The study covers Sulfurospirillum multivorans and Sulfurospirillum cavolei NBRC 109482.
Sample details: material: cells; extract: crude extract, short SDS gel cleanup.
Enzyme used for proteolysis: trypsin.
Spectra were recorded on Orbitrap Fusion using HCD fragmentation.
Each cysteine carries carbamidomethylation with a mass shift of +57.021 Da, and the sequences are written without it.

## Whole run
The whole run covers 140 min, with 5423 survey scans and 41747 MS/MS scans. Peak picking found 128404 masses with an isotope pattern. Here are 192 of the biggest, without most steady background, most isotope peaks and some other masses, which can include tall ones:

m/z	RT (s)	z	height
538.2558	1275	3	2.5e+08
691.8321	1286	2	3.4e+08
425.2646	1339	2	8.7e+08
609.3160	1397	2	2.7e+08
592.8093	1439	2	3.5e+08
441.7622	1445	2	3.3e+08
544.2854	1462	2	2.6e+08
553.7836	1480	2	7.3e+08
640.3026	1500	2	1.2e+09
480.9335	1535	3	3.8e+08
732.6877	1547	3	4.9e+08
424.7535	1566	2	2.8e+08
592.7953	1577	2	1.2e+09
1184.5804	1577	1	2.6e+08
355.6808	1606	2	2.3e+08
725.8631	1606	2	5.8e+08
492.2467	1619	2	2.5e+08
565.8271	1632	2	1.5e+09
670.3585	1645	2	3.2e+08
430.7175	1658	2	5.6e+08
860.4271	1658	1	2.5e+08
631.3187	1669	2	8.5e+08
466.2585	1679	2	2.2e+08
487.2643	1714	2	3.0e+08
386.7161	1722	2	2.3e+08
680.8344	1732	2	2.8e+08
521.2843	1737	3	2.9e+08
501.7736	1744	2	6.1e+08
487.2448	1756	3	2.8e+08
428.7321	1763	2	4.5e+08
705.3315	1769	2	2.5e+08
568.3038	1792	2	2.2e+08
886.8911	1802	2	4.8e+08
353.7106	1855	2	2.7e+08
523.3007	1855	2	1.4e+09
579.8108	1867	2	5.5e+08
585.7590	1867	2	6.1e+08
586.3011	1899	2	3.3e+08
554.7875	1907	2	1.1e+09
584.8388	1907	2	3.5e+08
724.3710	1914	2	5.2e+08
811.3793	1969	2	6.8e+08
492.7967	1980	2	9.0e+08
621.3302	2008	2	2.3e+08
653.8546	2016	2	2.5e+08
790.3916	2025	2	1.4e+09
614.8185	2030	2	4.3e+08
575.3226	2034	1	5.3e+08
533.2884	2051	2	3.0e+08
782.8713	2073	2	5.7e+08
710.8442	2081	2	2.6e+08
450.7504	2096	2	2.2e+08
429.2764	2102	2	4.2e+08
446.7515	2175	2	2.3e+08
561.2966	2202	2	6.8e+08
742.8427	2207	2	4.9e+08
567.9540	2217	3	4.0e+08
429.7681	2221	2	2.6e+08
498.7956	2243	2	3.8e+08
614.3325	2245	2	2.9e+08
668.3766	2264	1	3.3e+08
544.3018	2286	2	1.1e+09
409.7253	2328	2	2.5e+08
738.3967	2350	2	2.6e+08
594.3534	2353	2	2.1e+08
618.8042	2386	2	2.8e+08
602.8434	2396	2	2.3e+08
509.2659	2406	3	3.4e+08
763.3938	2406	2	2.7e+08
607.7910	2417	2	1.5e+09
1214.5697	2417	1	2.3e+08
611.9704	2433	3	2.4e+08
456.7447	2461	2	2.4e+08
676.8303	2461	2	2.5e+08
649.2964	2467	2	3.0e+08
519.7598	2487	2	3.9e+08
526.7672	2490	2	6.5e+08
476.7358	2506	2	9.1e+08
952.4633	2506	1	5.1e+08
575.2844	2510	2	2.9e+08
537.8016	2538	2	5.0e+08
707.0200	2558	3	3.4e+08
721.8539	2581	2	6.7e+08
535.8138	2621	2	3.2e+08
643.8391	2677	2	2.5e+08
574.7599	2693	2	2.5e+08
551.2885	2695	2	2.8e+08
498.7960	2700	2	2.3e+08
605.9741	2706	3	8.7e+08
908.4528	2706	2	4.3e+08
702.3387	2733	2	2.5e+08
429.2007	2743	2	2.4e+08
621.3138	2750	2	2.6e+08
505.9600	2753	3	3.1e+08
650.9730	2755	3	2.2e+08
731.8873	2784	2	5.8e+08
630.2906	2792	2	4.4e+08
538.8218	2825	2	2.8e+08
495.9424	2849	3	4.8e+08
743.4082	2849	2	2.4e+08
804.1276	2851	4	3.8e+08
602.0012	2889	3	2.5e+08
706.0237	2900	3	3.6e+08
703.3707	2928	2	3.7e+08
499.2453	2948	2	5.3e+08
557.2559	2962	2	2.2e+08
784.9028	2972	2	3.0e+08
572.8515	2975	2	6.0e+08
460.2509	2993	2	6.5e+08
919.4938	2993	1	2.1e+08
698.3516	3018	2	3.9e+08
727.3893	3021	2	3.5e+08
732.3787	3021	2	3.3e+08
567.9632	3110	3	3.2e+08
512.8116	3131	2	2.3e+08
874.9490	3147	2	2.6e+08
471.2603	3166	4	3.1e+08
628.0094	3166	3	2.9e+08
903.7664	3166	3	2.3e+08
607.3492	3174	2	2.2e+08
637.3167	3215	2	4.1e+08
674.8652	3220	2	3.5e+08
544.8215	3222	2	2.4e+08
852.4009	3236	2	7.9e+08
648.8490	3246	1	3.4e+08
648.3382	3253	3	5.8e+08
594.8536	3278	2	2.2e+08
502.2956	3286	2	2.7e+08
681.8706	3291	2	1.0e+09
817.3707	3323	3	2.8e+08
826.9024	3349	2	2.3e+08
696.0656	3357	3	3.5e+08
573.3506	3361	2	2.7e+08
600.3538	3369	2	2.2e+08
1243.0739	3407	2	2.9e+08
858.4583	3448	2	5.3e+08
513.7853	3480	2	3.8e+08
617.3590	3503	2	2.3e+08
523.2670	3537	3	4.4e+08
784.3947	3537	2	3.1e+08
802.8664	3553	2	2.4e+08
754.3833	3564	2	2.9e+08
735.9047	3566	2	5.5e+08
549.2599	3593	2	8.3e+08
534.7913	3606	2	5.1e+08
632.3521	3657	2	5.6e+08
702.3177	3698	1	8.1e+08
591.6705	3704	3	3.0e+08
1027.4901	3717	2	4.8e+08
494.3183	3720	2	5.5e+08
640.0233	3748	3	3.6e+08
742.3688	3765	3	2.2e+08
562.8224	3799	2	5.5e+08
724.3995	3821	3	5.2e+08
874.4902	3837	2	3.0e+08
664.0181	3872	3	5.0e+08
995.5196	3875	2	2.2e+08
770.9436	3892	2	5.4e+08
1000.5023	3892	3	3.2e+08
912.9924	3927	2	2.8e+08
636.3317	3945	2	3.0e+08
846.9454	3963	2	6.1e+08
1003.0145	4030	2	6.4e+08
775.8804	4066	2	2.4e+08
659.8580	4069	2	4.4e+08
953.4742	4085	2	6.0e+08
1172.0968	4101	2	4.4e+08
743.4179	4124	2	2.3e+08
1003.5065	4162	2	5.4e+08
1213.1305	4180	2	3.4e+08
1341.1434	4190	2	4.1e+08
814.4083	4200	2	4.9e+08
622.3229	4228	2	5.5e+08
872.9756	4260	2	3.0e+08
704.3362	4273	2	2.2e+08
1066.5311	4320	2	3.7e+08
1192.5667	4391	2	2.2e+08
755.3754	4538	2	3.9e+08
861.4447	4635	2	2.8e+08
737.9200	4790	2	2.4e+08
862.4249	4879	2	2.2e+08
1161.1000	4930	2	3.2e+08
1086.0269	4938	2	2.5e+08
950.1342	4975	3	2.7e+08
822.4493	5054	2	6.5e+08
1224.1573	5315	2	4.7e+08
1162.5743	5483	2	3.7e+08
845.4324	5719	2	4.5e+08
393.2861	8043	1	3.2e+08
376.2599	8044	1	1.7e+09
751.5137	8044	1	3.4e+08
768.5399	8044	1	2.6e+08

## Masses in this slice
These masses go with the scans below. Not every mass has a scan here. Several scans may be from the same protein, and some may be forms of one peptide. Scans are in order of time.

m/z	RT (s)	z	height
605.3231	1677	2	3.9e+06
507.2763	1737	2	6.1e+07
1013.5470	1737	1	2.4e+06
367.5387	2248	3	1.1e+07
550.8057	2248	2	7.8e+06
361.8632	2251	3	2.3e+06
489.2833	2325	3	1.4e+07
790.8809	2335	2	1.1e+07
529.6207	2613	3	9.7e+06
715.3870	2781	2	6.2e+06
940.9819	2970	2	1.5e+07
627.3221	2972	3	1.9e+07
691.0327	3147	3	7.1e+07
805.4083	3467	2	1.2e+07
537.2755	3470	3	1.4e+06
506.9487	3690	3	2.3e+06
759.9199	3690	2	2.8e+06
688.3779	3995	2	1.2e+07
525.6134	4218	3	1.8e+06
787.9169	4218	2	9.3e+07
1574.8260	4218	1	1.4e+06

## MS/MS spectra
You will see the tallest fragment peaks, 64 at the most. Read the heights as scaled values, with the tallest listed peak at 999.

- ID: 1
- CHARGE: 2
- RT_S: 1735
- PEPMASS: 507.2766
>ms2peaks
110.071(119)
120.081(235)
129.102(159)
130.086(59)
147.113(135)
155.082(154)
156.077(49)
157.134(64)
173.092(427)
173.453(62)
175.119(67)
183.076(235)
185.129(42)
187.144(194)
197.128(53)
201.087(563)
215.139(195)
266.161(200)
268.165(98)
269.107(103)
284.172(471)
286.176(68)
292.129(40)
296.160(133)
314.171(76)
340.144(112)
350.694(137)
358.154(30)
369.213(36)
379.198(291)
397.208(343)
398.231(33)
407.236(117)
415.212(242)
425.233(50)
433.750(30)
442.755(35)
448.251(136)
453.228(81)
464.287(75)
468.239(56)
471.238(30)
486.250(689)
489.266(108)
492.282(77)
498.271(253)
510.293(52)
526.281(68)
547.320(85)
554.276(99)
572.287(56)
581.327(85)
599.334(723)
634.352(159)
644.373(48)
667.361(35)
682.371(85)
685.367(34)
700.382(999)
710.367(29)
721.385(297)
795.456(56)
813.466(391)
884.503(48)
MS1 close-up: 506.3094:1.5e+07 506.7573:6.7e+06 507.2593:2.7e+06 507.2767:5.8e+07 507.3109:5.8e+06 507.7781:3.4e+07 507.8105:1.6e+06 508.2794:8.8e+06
Ion assignments: 147.113 is y1 +K, 284.172 is y2 +H, 486.250 is y4 +AM, 700.382 is y6 +TL, 350.694 is y6++, 813.466 is y7 +L, 407.236 is y7++, 884.503 is y8 +A, 442.755 is y8++, 201.087 is b2 +EA, 314.171 is b3 +L, 599.334 is b6 +TLA, 129.102 is y1-H2O, 130.086 is y1-NH3, 266.161 is y2-H2O, 468.239 is y4-H2O, 682.371 is y6-H2O, 795.456 is y7-H2O, 398.231 is y7-H2O++, 433.750 is y8-H2O++, 183.076 is b2-H2O, 296.160 is b3-H2O, 397.208 is b4-H2O, 510.293 is b5-H2O, 581.327 is b6-H2O, 173.092 is a2, 286.176 is a3, 498.271 is prec-H2O++, 157.134 is int. AL-CO, 185.129 is int. AL, 187.144 is int. LT-CO, 197.128 is int. LT-H2O, 215.139 is int. LT, 269.107 is int. MH, 340.144 is int. AMH, 453.228 is int. LAMH, 110.071 is imm(H)
Hits:
  EALTLAMHK [99%]
Source protein: Large ribosomal subunit protein uL16 (rplP, A0AA86DZ34)

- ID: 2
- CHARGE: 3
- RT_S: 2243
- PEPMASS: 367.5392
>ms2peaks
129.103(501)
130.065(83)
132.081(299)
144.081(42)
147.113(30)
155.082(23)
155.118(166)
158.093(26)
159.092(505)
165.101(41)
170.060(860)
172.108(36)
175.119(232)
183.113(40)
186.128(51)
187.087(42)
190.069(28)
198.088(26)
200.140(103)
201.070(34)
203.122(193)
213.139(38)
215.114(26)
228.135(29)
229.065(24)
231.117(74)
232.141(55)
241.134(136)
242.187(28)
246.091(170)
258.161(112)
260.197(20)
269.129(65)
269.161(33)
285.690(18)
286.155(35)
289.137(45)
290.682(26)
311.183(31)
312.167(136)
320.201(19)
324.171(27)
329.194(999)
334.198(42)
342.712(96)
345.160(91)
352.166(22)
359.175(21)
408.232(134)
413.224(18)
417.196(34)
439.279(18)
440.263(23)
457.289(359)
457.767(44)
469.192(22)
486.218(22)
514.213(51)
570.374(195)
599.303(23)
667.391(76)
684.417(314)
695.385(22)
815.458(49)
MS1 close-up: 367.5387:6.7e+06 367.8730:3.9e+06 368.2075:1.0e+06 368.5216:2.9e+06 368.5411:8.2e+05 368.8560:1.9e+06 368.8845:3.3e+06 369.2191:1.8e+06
Ion assignments: 175.119 is y1 +R, 232.141 is y2 +G, 329.194 is y3 +P, 165.101 is y3++, 457.289 is y4 +K, 570.374 is y5 +I, 285.690 is y5++, 684.417 is y6 +N, 342.712 is y6++, 815.458 is y7 +M, 408.232 is y7++, 457.767 is y8++ +V, 286.155 is b2 +WV, 417.196 is b3 +M, 158.093 is y1-NH3, 215.114 is y2-NH3, 311.183 is y3-H2O, 312.167 is y3-NH3, 439.279 is y4-H2O, 440.263 is y4-NH3, 667.391 is y6-NH3, 334.198 is y6-NH3++, 514.213 is b4-NH3, 258.161 is a2, 155.082 is int. PG, 200.140 is int. NI-CO, 203.122 is int. VM-CO, 228.135 is int. NI, 231.117 is int. VM, 242.187 is int. IK, 246.091 is int. MN, 345.160 is int. VMN, 359.175 is int. MNI, 159.092 is imm(W)
Hits:
  WVMNIKPGR [99%]
Source protein: Large ribosomal subunit protein uL16 (rplP, A0AA86DZ34)

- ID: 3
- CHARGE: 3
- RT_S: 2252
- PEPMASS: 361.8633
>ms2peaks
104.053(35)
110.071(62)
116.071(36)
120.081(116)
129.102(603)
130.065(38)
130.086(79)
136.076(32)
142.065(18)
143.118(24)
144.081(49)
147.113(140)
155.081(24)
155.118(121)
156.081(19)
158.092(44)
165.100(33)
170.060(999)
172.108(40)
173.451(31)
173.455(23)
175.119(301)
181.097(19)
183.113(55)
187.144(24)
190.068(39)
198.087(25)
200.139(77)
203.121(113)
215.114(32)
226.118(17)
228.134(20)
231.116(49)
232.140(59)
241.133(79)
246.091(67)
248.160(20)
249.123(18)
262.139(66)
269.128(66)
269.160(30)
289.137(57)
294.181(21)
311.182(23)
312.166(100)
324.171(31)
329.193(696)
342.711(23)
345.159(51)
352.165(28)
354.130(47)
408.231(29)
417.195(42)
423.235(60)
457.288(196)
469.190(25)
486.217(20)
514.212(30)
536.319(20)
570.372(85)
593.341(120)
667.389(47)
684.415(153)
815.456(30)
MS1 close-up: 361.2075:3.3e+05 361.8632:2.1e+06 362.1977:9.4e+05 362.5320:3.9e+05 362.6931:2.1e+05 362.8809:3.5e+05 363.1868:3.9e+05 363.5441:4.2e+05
Ion assignments: no ion series assigned
Hits: no confident match

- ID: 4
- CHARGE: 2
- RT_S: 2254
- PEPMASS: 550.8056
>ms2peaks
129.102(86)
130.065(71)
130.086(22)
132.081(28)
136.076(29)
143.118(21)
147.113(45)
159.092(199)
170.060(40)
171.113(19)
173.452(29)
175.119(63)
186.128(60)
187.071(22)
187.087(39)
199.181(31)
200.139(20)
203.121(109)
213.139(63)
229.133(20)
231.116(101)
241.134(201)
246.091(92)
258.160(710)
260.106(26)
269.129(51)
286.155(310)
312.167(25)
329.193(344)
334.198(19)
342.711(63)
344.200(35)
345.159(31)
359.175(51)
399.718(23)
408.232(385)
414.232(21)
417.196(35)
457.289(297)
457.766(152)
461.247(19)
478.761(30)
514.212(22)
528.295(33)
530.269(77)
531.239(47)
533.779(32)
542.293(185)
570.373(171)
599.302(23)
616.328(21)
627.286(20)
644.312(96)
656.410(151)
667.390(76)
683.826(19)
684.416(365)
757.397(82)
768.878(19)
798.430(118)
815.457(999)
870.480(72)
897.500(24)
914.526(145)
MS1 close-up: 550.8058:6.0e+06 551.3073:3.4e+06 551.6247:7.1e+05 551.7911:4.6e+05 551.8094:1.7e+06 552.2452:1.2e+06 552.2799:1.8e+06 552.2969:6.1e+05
The same neutral mass as scan 2, in a different charge state and at about the same time. Shared peaks include scan 2's y3, y4, y5, y6, y6++, y7, y7++ and y8++.
Ion assignments: 175.119 is y1 +R, 329.193 is y3 +PG, 457.289 is y4 +K, 570.373 is y5 +I, 684.416 is y6 +N, 342.711 is y6++, 815.457 is y7 +M, 408.232 is y7++, 914.526 is y8 +V, 457.766 is y8++, 286.155 is b2 +WV, 417.196 is b3 +M, 531.239 is b4 +N, 312.167 is y3-NH3, 667.390 is y6-NH3, 334.198 is y6-NH3++, 798.430 is y7-NH3, 399.718 is y7-NH3++, 897.500 is y8-NH3, 514.212 is b4-NH3, 258.160 is a2, 542.293 is prec-NH3++, 203.121 is int. VM-CO, 231.116 is int. VM, 246.091 is int. MN, 345.159 is int. VMN, 359.175 is int. MNI, 159.092 is imm(W)
Hits:
  WVMNIKPGR [99%]
Source protein: Large ribosomal subunit protein uL16 (rplP, A0AA86DZ34)

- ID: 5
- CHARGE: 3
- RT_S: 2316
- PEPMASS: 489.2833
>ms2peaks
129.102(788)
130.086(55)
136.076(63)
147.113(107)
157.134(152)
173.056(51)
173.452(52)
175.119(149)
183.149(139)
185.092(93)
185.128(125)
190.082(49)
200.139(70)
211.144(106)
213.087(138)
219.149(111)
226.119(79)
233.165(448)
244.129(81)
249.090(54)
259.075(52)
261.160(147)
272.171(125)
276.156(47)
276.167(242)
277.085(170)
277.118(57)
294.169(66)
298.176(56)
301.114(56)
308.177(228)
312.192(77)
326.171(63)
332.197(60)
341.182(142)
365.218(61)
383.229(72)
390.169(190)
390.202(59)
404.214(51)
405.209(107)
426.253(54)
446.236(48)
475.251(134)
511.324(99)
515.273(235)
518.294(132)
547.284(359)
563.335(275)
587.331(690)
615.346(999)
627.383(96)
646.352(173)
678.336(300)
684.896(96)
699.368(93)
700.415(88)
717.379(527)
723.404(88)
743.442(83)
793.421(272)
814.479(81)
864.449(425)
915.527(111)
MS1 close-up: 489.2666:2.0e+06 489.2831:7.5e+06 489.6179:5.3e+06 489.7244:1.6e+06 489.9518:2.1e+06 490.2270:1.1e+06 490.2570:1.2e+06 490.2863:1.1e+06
Ion assignments: 175.119 is y1 +R, 276.167 is y2 +T, 405.209 is y3 +E, 518.294 is y4 +I, 615.346 is y5 +P, 308.177 is y5++, 743.442 is y6 +K, 814.479 is y7 +A, 915.527 is y8 +T, 563.335 is y10++ +PL, 627.383 is y11++ +K, 684.896 is y12++ +D, 213.087 is b2 +PD, 341.182 is b3 +K, 723.404 is b7, 426.253 is b8++ +K, 587.331 is b11-NH3++, 185.092 is a2, 312.192 is int. PLT, 383.229 is int. PLTA, 511.324 is int. PLTAK
Hits:
  PDKPLTAKPIETR [99%]
Source protein: Large ribosomal subunit protein uL16 (rplP, A0AA86DZ34)

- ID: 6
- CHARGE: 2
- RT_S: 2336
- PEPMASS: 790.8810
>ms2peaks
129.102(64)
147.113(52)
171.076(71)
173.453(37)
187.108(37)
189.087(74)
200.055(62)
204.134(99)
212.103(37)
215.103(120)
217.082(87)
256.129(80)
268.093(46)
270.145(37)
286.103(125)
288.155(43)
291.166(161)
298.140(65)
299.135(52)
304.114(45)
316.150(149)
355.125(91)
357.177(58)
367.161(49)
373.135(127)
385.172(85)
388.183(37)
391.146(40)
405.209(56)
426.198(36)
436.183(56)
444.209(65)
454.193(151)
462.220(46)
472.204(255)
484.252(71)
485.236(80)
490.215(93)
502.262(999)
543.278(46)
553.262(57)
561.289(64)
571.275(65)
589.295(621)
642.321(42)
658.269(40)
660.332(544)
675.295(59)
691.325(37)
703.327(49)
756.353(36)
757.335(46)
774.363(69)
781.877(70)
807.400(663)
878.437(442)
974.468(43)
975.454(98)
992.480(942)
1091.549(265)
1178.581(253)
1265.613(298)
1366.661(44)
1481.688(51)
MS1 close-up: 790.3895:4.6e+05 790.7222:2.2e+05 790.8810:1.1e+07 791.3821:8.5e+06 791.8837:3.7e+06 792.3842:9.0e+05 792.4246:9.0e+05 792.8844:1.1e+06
Ion assignments: no ion series assigned
Hits: no confident match

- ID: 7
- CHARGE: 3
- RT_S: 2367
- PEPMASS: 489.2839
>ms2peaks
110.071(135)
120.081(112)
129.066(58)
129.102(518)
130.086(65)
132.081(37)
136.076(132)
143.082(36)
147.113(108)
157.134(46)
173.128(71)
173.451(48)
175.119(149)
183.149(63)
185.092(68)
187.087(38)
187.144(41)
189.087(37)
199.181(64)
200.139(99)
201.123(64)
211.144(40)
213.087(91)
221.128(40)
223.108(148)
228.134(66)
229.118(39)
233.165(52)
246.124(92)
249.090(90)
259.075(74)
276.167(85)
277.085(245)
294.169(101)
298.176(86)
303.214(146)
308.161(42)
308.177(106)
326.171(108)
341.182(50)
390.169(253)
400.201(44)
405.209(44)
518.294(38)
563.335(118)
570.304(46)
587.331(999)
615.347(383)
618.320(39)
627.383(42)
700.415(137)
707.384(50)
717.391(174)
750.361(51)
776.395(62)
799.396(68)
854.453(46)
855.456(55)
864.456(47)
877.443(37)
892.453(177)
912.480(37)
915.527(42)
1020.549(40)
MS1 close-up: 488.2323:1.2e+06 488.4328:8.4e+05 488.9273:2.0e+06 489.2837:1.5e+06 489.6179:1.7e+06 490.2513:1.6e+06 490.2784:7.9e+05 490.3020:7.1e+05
The same precursor as scan 5. The peaks in common include scan 5's y2, y3, y4, y5, y5++, y8, y10++ and y11++.
Ion assignments: 175.119 is y1 +R, 276.167 is y2 +T, 405.209 is y3 +E, 518.294 is y4 +I, 615.347 is y5 +P, 308.177 is y5++, 915.527 is y8 +TAK, 563.335 is y10++ +PL, 627.383 is y11++ +K, 213.087 is b2 +PD, 341.182 is b3 +K, 587.331 is b11-NH3++, 185.092 is a2
Hits:
  PDKPLTAKPIETR [99%]
Source protein: Large ribosomal subunit protein uL16 (rplP, A0AA86DZ34)

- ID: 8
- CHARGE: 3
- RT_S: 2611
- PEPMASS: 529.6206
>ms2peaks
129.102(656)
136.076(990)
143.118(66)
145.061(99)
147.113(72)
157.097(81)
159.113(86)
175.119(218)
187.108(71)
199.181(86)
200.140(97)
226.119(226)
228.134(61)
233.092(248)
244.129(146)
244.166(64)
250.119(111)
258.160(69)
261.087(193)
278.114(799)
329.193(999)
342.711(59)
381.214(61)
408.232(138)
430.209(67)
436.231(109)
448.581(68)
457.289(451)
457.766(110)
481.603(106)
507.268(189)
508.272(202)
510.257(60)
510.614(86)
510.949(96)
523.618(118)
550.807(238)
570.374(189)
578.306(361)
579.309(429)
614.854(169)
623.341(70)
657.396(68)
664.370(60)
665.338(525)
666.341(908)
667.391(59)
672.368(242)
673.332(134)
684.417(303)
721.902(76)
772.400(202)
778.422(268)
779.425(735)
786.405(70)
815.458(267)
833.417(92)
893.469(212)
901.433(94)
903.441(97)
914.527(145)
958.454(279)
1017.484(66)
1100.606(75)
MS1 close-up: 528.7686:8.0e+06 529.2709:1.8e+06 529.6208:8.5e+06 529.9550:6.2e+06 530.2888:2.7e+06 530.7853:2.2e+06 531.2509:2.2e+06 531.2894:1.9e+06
Relative to scan 4, the neutral mass is about 486.24 Da heavier. Recurring here: that scan's y4, y5, y6, y6++, y7, y7++, y8 and y8++. Moved by the same mass: scan 4's b2 to 772.400 (b7 here), b3 to 903.441 (b8 here), b4 to 1017.484 (b9 here).
Ion assignments: 175.119 is y1 +R, 329.193 is y3 +PG, 457.289 is y4 +K, 570.374 is y5 +I, 684.417 is y6 +N, 342.711 is y6++, 815.458 is y7 +M, 408.232 is y7++, 914.527 is y8 +V, 457.766 is y8++, 1100.606 is y9 +W, 550.807 is y9++, 614.854 is y10++ +K, 672.368 is y11++ +D, 448.581 is y11+++, 721.902 is y12++ +V, 481.603 is y12+++, 510.614 is y13+++ +S, 145.061 is b2 +GS, 244.129 is b3 +V, 673.332 is b6 +DKW, 772.400 is b7 +V, 903.441 is b8 +M, 1017.484 is b9 +N, 667.391 is y6-NH3, 226.119 is b3-H2O, 523.618 is prec-H2O+++, 430.209 is int. DKW, 510.949 is y13+++ M+1
Hits:
  GSVDKWVMNIKPGR [99%]
Source protein: Large ribosomal subunit protein uL16 (rplP, A0AA86DZ34)
Likely also present: YNLSAAFNR, 2+, precursor 528.27. Ions: 278.114 is b2, 436.231 is y3, 507.268 is y4, 578.306 is y5, 665.338 is y6, 778.422 is y7

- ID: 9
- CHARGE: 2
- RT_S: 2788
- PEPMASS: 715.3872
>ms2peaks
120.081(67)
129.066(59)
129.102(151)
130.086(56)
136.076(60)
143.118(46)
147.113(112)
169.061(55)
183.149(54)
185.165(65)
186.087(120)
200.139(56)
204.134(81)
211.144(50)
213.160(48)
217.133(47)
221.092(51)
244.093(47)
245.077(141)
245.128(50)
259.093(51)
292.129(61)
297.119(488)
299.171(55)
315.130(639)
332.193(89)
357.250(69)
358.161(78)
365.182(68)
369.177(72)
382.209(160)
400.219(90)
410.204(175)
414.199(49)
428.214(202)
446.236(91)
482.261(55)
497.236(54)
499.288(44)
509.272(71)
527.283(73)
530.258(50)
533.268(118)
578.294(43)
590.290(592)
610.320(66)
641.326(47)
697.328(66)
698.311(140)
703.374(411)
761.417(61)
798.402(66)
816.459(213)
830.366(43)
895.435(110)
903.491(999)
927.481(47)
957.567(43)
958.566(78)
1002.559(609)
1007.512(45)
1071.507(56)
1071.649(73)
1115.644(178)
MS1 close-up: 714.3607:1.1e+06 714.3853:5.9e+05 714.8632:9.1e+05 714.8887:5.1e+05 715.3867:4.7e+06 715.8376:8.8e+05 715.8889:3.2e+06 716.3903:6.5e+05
Ion assignments: 147.113 is y1 +K, 204.134 is y2 +G, 332.193 is y4 +GA, 446.236 is y5 +N, 533.268 is y6 +S, 590.290 is y7 +G, 703.374 is y8 +I, 816.459 is y9 +L, 903.491 is y10 +S, 1002.559 is y11 +V, 1115.644 is y12 +I, 315.130 is b3 +EGQ, 428.214 is b4 +I, 527.283 is b5 +V, 129.102 is y1-H2O, 130.086 is y1-NH3, 400.219 is y9-NH3++, 169.061 is b2-H2O, 297.119 is b3-H2O, 410.204 is b4-H2O, 509.272 is b5-H2O, 499.288 is a5, 129.066 is int. GA, 185.165 is int. IV-CO, 186.087 is int. GQ, 213.160 is int. IV, 299.171 is int. GQI
Hits:
  EGQIVSLIGSNGAGK [99%]
Source protein: Amino acid ABC transporter, ATP-binding protein LivF-like (SMUL_0643, A0AA86DXD2)

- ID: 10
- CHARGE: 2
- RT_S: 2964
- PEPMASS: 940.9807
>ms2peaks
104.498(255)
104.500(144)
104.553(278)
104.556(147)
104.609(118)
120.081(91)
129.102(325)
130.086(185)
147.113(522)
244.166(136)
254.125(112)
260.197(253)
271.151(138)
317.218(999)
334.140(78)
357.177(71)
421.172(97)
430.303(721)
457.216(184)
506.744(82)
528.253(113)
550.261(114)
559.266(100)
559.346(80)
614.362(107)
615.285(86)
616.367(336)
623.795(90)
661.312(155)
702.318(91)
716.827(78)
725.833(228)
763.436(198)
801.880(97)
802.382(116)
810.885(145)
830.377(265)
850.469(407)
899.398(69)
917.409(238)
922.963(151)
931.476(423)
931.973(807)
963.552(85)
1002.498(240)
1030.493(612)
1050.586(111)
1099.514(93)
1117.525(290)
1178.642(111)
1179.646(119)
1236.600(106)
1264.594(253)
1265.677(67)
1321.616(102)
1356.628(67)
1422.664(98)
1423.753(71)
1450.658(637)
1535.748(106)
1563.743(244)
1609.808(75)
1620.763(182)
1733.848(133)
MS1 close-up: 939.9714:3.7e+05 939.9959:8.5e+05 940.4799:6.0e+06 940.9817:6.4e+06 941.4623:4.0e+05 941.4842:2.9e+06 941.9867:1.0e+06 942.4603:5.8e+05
Ion assignments: 147.113 is y1 +K, 260.197 is y2 +L, 317.218 is y3 +G, 430.303 is y4 +I, 559.346 is y5 +E, 616.367 is y6 +G, 763.436 is y7 +F, 850.469 is y8 +S, 963.552 is y9 +I, 1050.586 is y10 +S, 1178.642 is y12 +GA, 1265.677 is y13 +S, 1423.753 is y15 +AS, 1609.808 is y17 +GE, 271.151 is b2 +NR, 457.216 is b4 +GE, 528.253 is b5 +A, 615.285 is b6 +S, 702.318 is b7 +S, 830.377 is b9 +GA, 917.409 is b10 +S, 1030.493 is b11 +I, 1117.525 is b12 +S, 559.266 is b12++, 1264.594 is b13 +F, 1321.616 is b14 +G, 661.312 is b14++, 1450.658 is b15 +E, 725.833 is b15++, 1563.743 is b16 +I, 1620.763 is b17 +G, 810.885 is b17++, 1733.848 is b18 +L, 129.102 is y1-H2O, 130.086 is y1-NH3, 1535.748 is y16-NH3, 254.125 is b2-NH3, 899.398 is b10-H2O, 506.744 is b11-H2O++, 1099.514 is b12-H2O, 550.261 is b12-H2O++, 623.795 is b13-H2O++, 716.827 is b15-H2O++, 801.880 is b17-H2O++, 802.382 is a9, 1002.498 is a11, 1236.600 is a13, 1422.664 is a15, 931.476 is prec-H2O++, 931.973 is prec-NH3++, 334.140 is int. FGE, 357.177 is int. GEIG, 421.172 is int. SFGE, 120.081 is imm(F), 1179.646 is y12 M+1
Hits:
  NRGEASSGASISFGEIGLK picked at isotope +1 [99%]
Source protein: Large ribosomal subunit protein uL16 (rplP, A0AA86DZ34)

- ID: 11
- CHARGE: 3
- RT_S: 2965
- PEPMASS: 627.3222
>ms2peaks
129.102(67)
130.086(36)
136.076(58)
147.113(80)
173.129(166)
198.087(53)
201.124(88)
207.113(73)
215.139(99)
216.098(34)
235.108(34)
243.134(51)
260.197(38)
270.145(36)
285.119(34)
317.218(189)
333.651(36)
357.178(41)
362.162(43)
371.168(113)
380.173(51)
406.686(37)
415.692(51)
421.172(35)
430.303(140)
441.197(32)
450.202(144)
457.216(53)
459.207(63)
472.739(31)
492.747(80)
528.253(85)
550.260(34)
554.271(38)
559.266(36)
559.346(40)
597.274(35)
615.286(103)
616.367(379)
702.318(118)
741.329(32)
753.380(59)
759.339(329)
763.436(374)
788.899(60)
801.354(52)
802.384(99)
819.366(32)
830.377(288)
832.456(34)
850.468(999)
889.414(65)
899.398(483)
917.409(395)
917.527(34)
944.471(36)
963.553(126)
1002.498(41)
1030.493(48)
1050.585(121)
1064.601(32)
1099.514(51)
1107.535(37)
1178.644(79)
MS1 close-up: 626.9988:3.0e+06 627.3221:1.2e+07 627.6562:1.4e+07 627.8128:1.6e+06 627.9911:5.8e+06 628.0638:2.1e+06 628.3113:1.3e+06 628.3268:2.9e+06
Ion assignments: 147.113 is y1 +K, 260.197 is y2 +L, 317.218 is y3 +G, 430.303 is y4 +I, 559.346 is y5 +E, 616.367 is y6 +G, 763.436 is y7 +F, 850.468 is y8 +S, 963.553 is y9 +I, 1050.585 is y10 +S, 1178.644 is y12 +GA, 457.216 is b4, 528.253 is b5 +A, 615.286 is b6 +S, 702.318 is b7 +S, 759.339 is b8 +G, 380.173 is b8++, 830.377 is b9 +A, 415.692 is b9++, 917.409 is b10 +S, 459.207 is b10++, 1030.493 is b11 +I, 559.266 is b12++ +S, 129.102 is y1-H2O, 130.086 is y1-NH3, 832.456 is y8-H2O, 597.274 is b6-H2O, 741.329 is b8-H2O, 371.168 is b8-H2O++, 406.686 is b9-H2O++, 899.398 is b10-H2O, 450.202 is b10-H2O++, 1099.514 is b12-H2O, 550.260 is b12-H2O++, 802.384 is a9, 889.414 is a10, 1002.498 is a11, 173.129 is int. SI-CO, 198.087 is int. SGA-H2O, 201.124 is int. SI, 207.113 is int. SF-CO, 215.139 is int. EI-CO, 216.098 is int. SGA, 235.108 is int. SF, 243.134 is int. EI, 357.178 is int. GEIG, 421.172 is int. SFGE
Hits:
  NRGEASSGASISFGEIGLK [98%]
Source protein: Large ribosomal subunit protein uL16 (rplP, A0AA86DZ34)

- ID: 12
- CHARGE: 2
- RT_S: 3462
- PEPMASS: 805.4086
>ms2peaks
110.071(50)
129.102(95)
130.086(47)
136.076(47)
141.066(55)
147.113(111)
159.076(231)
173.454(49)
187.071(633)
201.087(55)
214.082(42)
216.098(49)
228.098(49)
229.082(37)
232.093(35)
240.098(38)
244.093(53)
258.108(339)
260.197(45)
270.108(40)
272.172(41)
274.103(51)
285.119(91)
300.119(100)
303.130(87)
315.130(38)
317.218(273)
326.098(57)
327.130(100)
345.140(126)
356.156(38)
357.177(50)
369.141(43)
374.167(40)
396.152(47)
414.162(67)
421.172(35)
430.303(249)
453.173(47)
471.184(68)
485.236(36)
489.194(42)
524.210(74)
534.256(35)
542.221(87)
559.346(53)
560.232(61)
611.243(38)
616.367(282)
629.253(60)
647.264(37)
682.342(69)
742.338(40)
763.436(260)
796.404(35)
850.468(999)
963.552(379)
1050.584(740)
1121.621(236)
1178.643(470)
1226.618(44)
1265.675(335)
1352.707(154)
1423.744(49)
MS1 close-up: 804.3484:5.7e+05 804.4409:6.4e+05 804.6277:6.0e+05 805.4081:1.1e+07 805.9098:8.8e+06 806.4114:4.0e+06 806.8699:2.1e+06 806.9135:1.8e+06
Compared with scan 11, this peptide measures about 270.14 Da lighter. Recurring here: that scan's y4, y5, y6, y7, y8, y9, y10 and y12. Moved by the same mass: that scan's b4 to 187.071 (b2 here), b5 to 258.108 (b3 here), b6 to 345.140 (b4 here), b8 to 489.194 (b6 here), b9 to 560.232 (b7 here).
Ion assignments: 147.113 is y1 +K, 260.197 is y2 +L, 317.218 is y3 +G, 430.303 is y4 +I, 559.346 is y5 +E, 616.367 is y6 +G, 763.436 is y7 +F, 850.468 is y8 +S, 963.552 is y9 +I, 1050.584 is y10 +S, 1121.621 is y11 +A, 1178.643 is y12 +G, 1265.675 is y13 +S, 1352.707 is y14 +S, 1423.744 is y15 +A, 187.071 is b2 +GE, 258.108 is b3 +A, 345.140 is b4 +S, 489.194 is b6 +SG, 560.232 is b7 +A, 647.264 is b8 +S, 129.102 is y1-H2O, 130.086 is y1-NH3, 240.098 is b3-H2O, 327.130 is b4-H2O, 414.162 is b5-H2O, 471.184 is b6-H2O, 542.221 is b7-H2O, 629.253 is b8-H2O, 742.338 is b9-H2O, 159.076 is a2, 796.404 is prec-H2O++, 201.087 is int. EA, 214.082 is int. SSG-H2O, 216.098 is int. SGA, 232.093 is int. SSG, 303.130 is int. ASSG, 357.177 is int. GEIG, 421.172 is int. SFGE
Hits:
  GEASSGASISFGEIGLK [99%]
Source protein: Large ribosomal subunit protein uL16 (rplP, A0AA86DZ34)

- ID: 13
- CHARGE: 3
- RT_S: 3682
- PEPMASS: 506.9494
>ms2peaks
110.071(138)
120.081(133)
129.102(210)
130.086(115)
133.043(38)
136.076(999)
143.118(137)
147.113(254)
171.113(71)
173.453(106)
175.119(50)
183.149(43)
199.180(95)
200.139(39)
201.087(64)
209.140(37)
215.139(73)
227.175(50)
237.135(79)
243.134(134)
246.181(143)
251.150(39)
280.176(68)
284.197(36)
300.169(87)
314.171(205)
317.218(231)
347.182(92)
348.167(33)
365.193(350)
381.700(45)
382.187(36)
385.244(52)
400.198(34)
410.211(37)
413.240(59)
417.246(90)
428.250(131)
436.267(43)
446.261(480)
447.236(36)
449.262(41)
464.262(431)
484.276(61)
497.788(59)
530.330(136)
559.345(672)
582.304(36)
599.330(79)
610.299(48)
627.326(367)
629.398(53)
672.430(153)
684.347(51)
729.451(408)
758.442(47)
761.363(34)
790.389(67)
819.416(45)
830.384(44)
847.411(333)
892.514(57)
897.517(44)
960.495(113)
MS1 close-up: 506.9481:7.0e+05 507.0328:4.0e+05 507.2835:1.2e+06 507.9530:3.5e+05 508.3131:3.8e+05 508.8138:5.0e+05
Ion assignments: 147.113 is y1 +K, 246.181 is y2 +V, 317.218 is y3 +A, 446.261 is y4 +E, 559.345 is y5 +I, 280.176 is y5++, 672.430 is y6 +L, 729.451 is y7 +G, 892.514 is y8 +Y, 365.193 is b3 +NLH, 464.262 is b4 +V, 627.326 is b5 +Y, 790.389 is b6 +Y, 847.411 is b7 +G, 960.495 is b8 +L, 129.102 is y1-H2O, 130.086 is y1-NH3, 428.250 is y4-H2O, 347.182 is b3-H2O, 348.167 is b3-NH3, 447.236 is b4-NH3, 610.299 is b5-NH3, 830.384 is b7-NH3, 200.139 is a2, 436.267 is a4, 599.330 is a5, 819.416 is a7, 143.118 is int. GL-CO, 171.113 is int. GL, 199.180 is int. LI-CO, 201.087 is int. EA, 209.140 is int. HV-CO, 215.139 is int. IE-CO, 227.175 is int. LI, 237.135 is int. HV, 243.134 is int. IE, 251.150 is int. LH, 284.197 is int. GLI, 314.171 is int. IEA, 400.198 is int. HVY, 413.240 is int. GLIE, 110.071 is imm(H), 136.076 is imm(Y)
Hits:
  NLHVYYGLIEAVK [99%]
Source protein: Amino acid ABC transporter, ATP-binding protein LivF-like (SMUL_0643, A0AA86DXD2)

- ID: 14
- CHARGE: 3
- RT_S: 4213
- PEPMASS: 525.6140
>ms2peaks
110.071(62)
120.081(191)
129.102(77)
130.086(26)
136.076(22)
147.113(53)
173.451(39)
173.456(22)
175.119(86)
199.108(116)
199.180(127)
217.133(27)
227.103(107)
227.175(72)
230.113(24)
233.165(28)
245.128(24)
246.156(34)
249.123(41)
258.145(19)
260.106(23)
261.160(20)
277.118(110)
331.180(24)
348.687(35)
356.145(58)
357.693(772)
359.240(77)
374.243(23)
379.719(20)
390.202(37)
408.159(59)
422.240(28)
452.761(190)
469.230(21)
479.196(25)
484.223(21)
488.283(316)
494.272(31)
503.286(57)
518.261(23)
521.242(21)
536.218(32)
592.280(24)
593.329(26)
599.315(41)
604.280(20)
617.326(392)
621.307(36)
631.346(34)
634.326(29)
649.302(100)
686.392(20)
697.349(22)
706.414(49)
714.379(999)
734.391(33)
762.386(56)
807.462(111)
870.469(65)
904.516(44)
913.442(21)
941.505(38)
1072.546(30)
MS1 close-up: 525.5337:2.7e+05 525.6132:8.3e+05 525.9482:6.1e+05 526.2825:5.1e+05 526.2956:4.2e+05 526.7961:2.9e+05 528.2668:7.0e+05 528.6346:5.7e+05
Ion assignments: 175.119 is y1 +R, 246.156 is y2 +A, 359.240 is y3 +L, 488.283 is y4 +E, 617.326 is y5 +E, 714.379 is y6 +P, 357.693 is y6++, 870.469 is y8 +GV, 941.505 is y9 +A, 1072.546 is y10 +M, 227.175 is b2 +II, 374.243 is b3 +F, 503.286 is b4 +E, 634.326 is b5 +M, 762.386 is b7 +AG, 599.315 is y5-H2O, 697.349 is y6-NH3, 348.687 is y6-H2O++, 199.180 is a2, 734.391 is a7, 199.108 is int. PE-CO, 227.103 is int. PE, 233.165 is int. IF-CO, 249.123 is int. FE-CO, 260.106 is int. MAG, 261.160 is int. IF, 277.118 is int. FE, 356.145 is int. PEE, 390.202 is int. IFE, 408.159 is int. FEM, 469.230 is int. PEEL, 479.196 is int. FEMA, 521.242 is int. IFEM, 120.081 is imm(F)
Hits:
  IIFEMAGVPEELAR [99%]
Source protein: Large ribosomal subunit protein uL16 (rplP, A0AA86DZ34)

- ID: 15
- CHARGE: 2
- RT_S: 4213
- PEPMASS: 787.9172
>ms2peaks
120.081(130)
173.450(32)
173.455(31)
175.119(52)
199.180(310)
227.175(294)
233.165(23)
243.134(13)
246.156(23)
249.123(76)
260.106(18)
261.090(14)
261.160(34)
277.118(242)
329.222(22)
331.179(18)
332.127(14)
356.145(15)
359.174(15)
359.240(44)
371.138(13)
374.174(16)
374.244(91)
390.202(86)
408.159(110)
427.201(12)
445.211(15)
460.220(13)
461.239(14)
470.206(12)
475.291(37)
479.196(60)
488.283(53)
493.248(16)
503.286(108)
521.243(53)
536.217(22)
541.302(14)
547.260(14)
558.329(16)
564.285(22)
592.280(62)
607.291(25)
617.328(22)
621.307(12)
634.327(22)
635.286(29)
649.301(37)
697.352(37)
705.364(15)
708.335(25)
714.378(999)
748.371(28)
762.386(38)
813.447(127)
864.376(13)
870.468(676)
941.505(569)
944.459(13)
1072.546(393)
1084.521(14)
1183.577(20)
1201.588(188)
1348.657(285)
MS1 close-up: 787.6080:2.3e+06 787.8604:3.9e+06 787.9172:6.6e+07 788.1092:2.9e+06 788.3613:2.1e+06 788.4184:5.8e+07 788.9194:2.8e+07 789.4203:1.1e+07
Same neutral mass as scan 14, in a different charge state and at about the same time. Recurring here: scan 14's y2, y3, y4, y5, y6, y8, y9 and y10.
Ion assignments: 175.119 is y1 +R, 246.156 is y2 +A, 359.240 is y3 +L, 488.283 is y4 +E, 617.328 is y5 +E, 714.378 is y6 +P, 813.447 is y7 +V, 870.468 is y8 +G, 941.505 is y9 +A, 1072.546 is y10 +M, 1201.588 is y11 +E, 1348.657 is y12 +F, 227.175 is b2 +II, 374.244 is b3 +F, 503.286 is b4 +E, 634.327 is b5 +M, 705.364 is b6 +A, 762.386 is b7 +G, 697.352 is y6-NH3, 1183.577 is y11-H2O, 199.180 is a2, 475.291 is a4, 233.165 is int. IF-CO, 243.134 is int. EL, 249.123 is int. FE-CO, 260.106 is int. MAG, 261.090 is int. EM, 261.160 is int. IF, 277.118 is int. FE, 332.127 is int. EMA, 356.145 is int. PEE, 359.174 is int. MAGV, 390.202 is int. IFE, 408.159 is int. FEM, 479.196 is int. FEMA, 521.243 is int. IFEM, 120.081 is imm(F)
Hits:
  IIFEMAGVPEELAR [99%]
Source protein: Large ribosomal subunit protein uL16 (rplP, A0AA86DZ34)

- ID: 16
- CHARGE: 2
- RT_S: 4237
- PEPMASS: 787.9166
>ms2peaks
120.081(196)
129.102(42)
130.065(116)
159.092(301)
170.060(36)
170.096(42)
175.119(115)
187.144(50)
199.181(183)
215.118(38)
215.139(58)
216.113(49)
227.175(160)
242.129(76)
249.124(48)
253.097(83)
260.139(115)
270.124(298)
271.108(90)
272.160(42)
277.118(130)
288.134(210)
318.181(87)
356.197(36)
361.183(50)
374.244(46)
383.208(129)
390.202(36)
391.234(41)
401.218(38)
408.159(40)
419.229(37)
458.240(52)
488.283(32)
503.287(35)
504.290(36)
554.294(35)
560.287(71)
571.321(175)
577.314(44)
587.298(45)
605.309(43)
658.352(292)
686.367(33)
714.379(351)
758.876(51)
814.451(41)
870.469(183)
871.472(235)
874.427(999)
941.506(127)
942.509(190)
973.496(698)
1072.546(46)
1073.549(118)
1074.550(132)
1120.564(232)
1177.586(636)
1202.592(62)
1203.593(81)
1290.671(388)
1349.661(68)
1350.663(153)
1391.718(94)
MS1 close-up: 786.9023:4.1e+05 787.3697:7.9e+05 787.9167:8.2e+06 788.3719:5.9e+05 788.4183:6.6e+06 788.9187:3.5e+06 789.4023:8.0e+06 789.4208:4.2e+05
Same precursor as scan 15 and at about the same time. Shared peaks include that scan's b3, b4, y1, y4, y6, y8, y9 and y10.
Ion assignments: 175.119 is y1 +R, 488.283 is y4 +ELA, 714.379 is y6 +PE, 870.469 is y8 +GV, 941.506 is y9 +A, 1072.546 is y10 +M, 227.175 is b2 +II, 374.244 is b3 +F, 503.287 is b4 +E, 199.181 is a2, 120.081 is imm(F)
Hits:
  IIFEMAGVPEELAR [99%]
Source protein: Large ribosomal subunit protein uL16 (rplP, A0AA86DZ34)

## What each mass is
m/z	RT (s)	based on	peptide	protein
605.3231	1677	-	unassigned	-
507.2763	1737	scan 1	EALTLAMHK	rplP
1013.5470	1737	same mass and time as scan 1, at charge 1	EALTLAMHK	rplP
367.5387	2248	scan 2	WVMNIKPGR	rplP
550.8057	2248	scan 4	WVMNIKPGR	rplP
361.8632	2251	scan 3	unassigned	-
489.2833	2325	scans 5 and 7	PDKPLTAKPIETR	rplP
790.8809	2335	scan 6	unassigned	-
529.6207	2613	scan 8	GSVDKWVMNIKPGR	rplP
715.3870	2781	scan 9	EGQIVSLIGSNGAGK	Amino acid ABC transporter, ATP-binding protein LivF-like (A0AA86DXD2)
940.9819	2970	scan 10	NRGEASSGASISFGEIGLK picked at isotope +1	rplP
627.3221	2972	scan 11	NRGEASSGASISFGEIGLK	rplP
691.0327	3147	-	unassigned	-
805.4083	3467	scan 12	GEASSGASISFGEIGLK	rplP
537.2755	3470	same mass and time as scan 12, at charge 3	GEASSGASISFGEIGLK	rplP
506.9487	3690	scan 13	NLHVYYGLIEAVK	Amino acid ABC transporter, ATP-binding protein LivF-like (A0AA86DXD2)
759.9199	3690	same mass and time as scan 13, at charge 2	NLHVYYGLIEAVK	Amino acid ABC transporter, ATP-binding protein LivF-like (A0AA86DXD2)
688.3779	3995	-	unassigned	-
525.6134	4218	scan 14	IIFEMAGVPEELAR	rplP
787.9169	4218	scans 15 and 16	IIFEMAGVPEELAR	rplP
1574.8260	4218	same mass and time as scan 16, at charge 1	IIFEMAGVPEELAR	rplP

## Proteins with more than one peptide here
- Scans 1, 2, 4, 5, 7, 8, 10, 11, 12, 14, 15 and 16: 7 peptides of Large ribosomal subunit protein uL16 (rplP, A0AA86DZ34). These scans cover residues 15-33, 68-80 and 86-122 of its 139 residues.
- Scans 9 and 13: 2 peptides of Amino acid ABC transporter, ATP-binding protein LivF-like (SMUL_0643, A0AA86DXD2). These scans cover residues 6-18 and 26-40 of its 231 residues.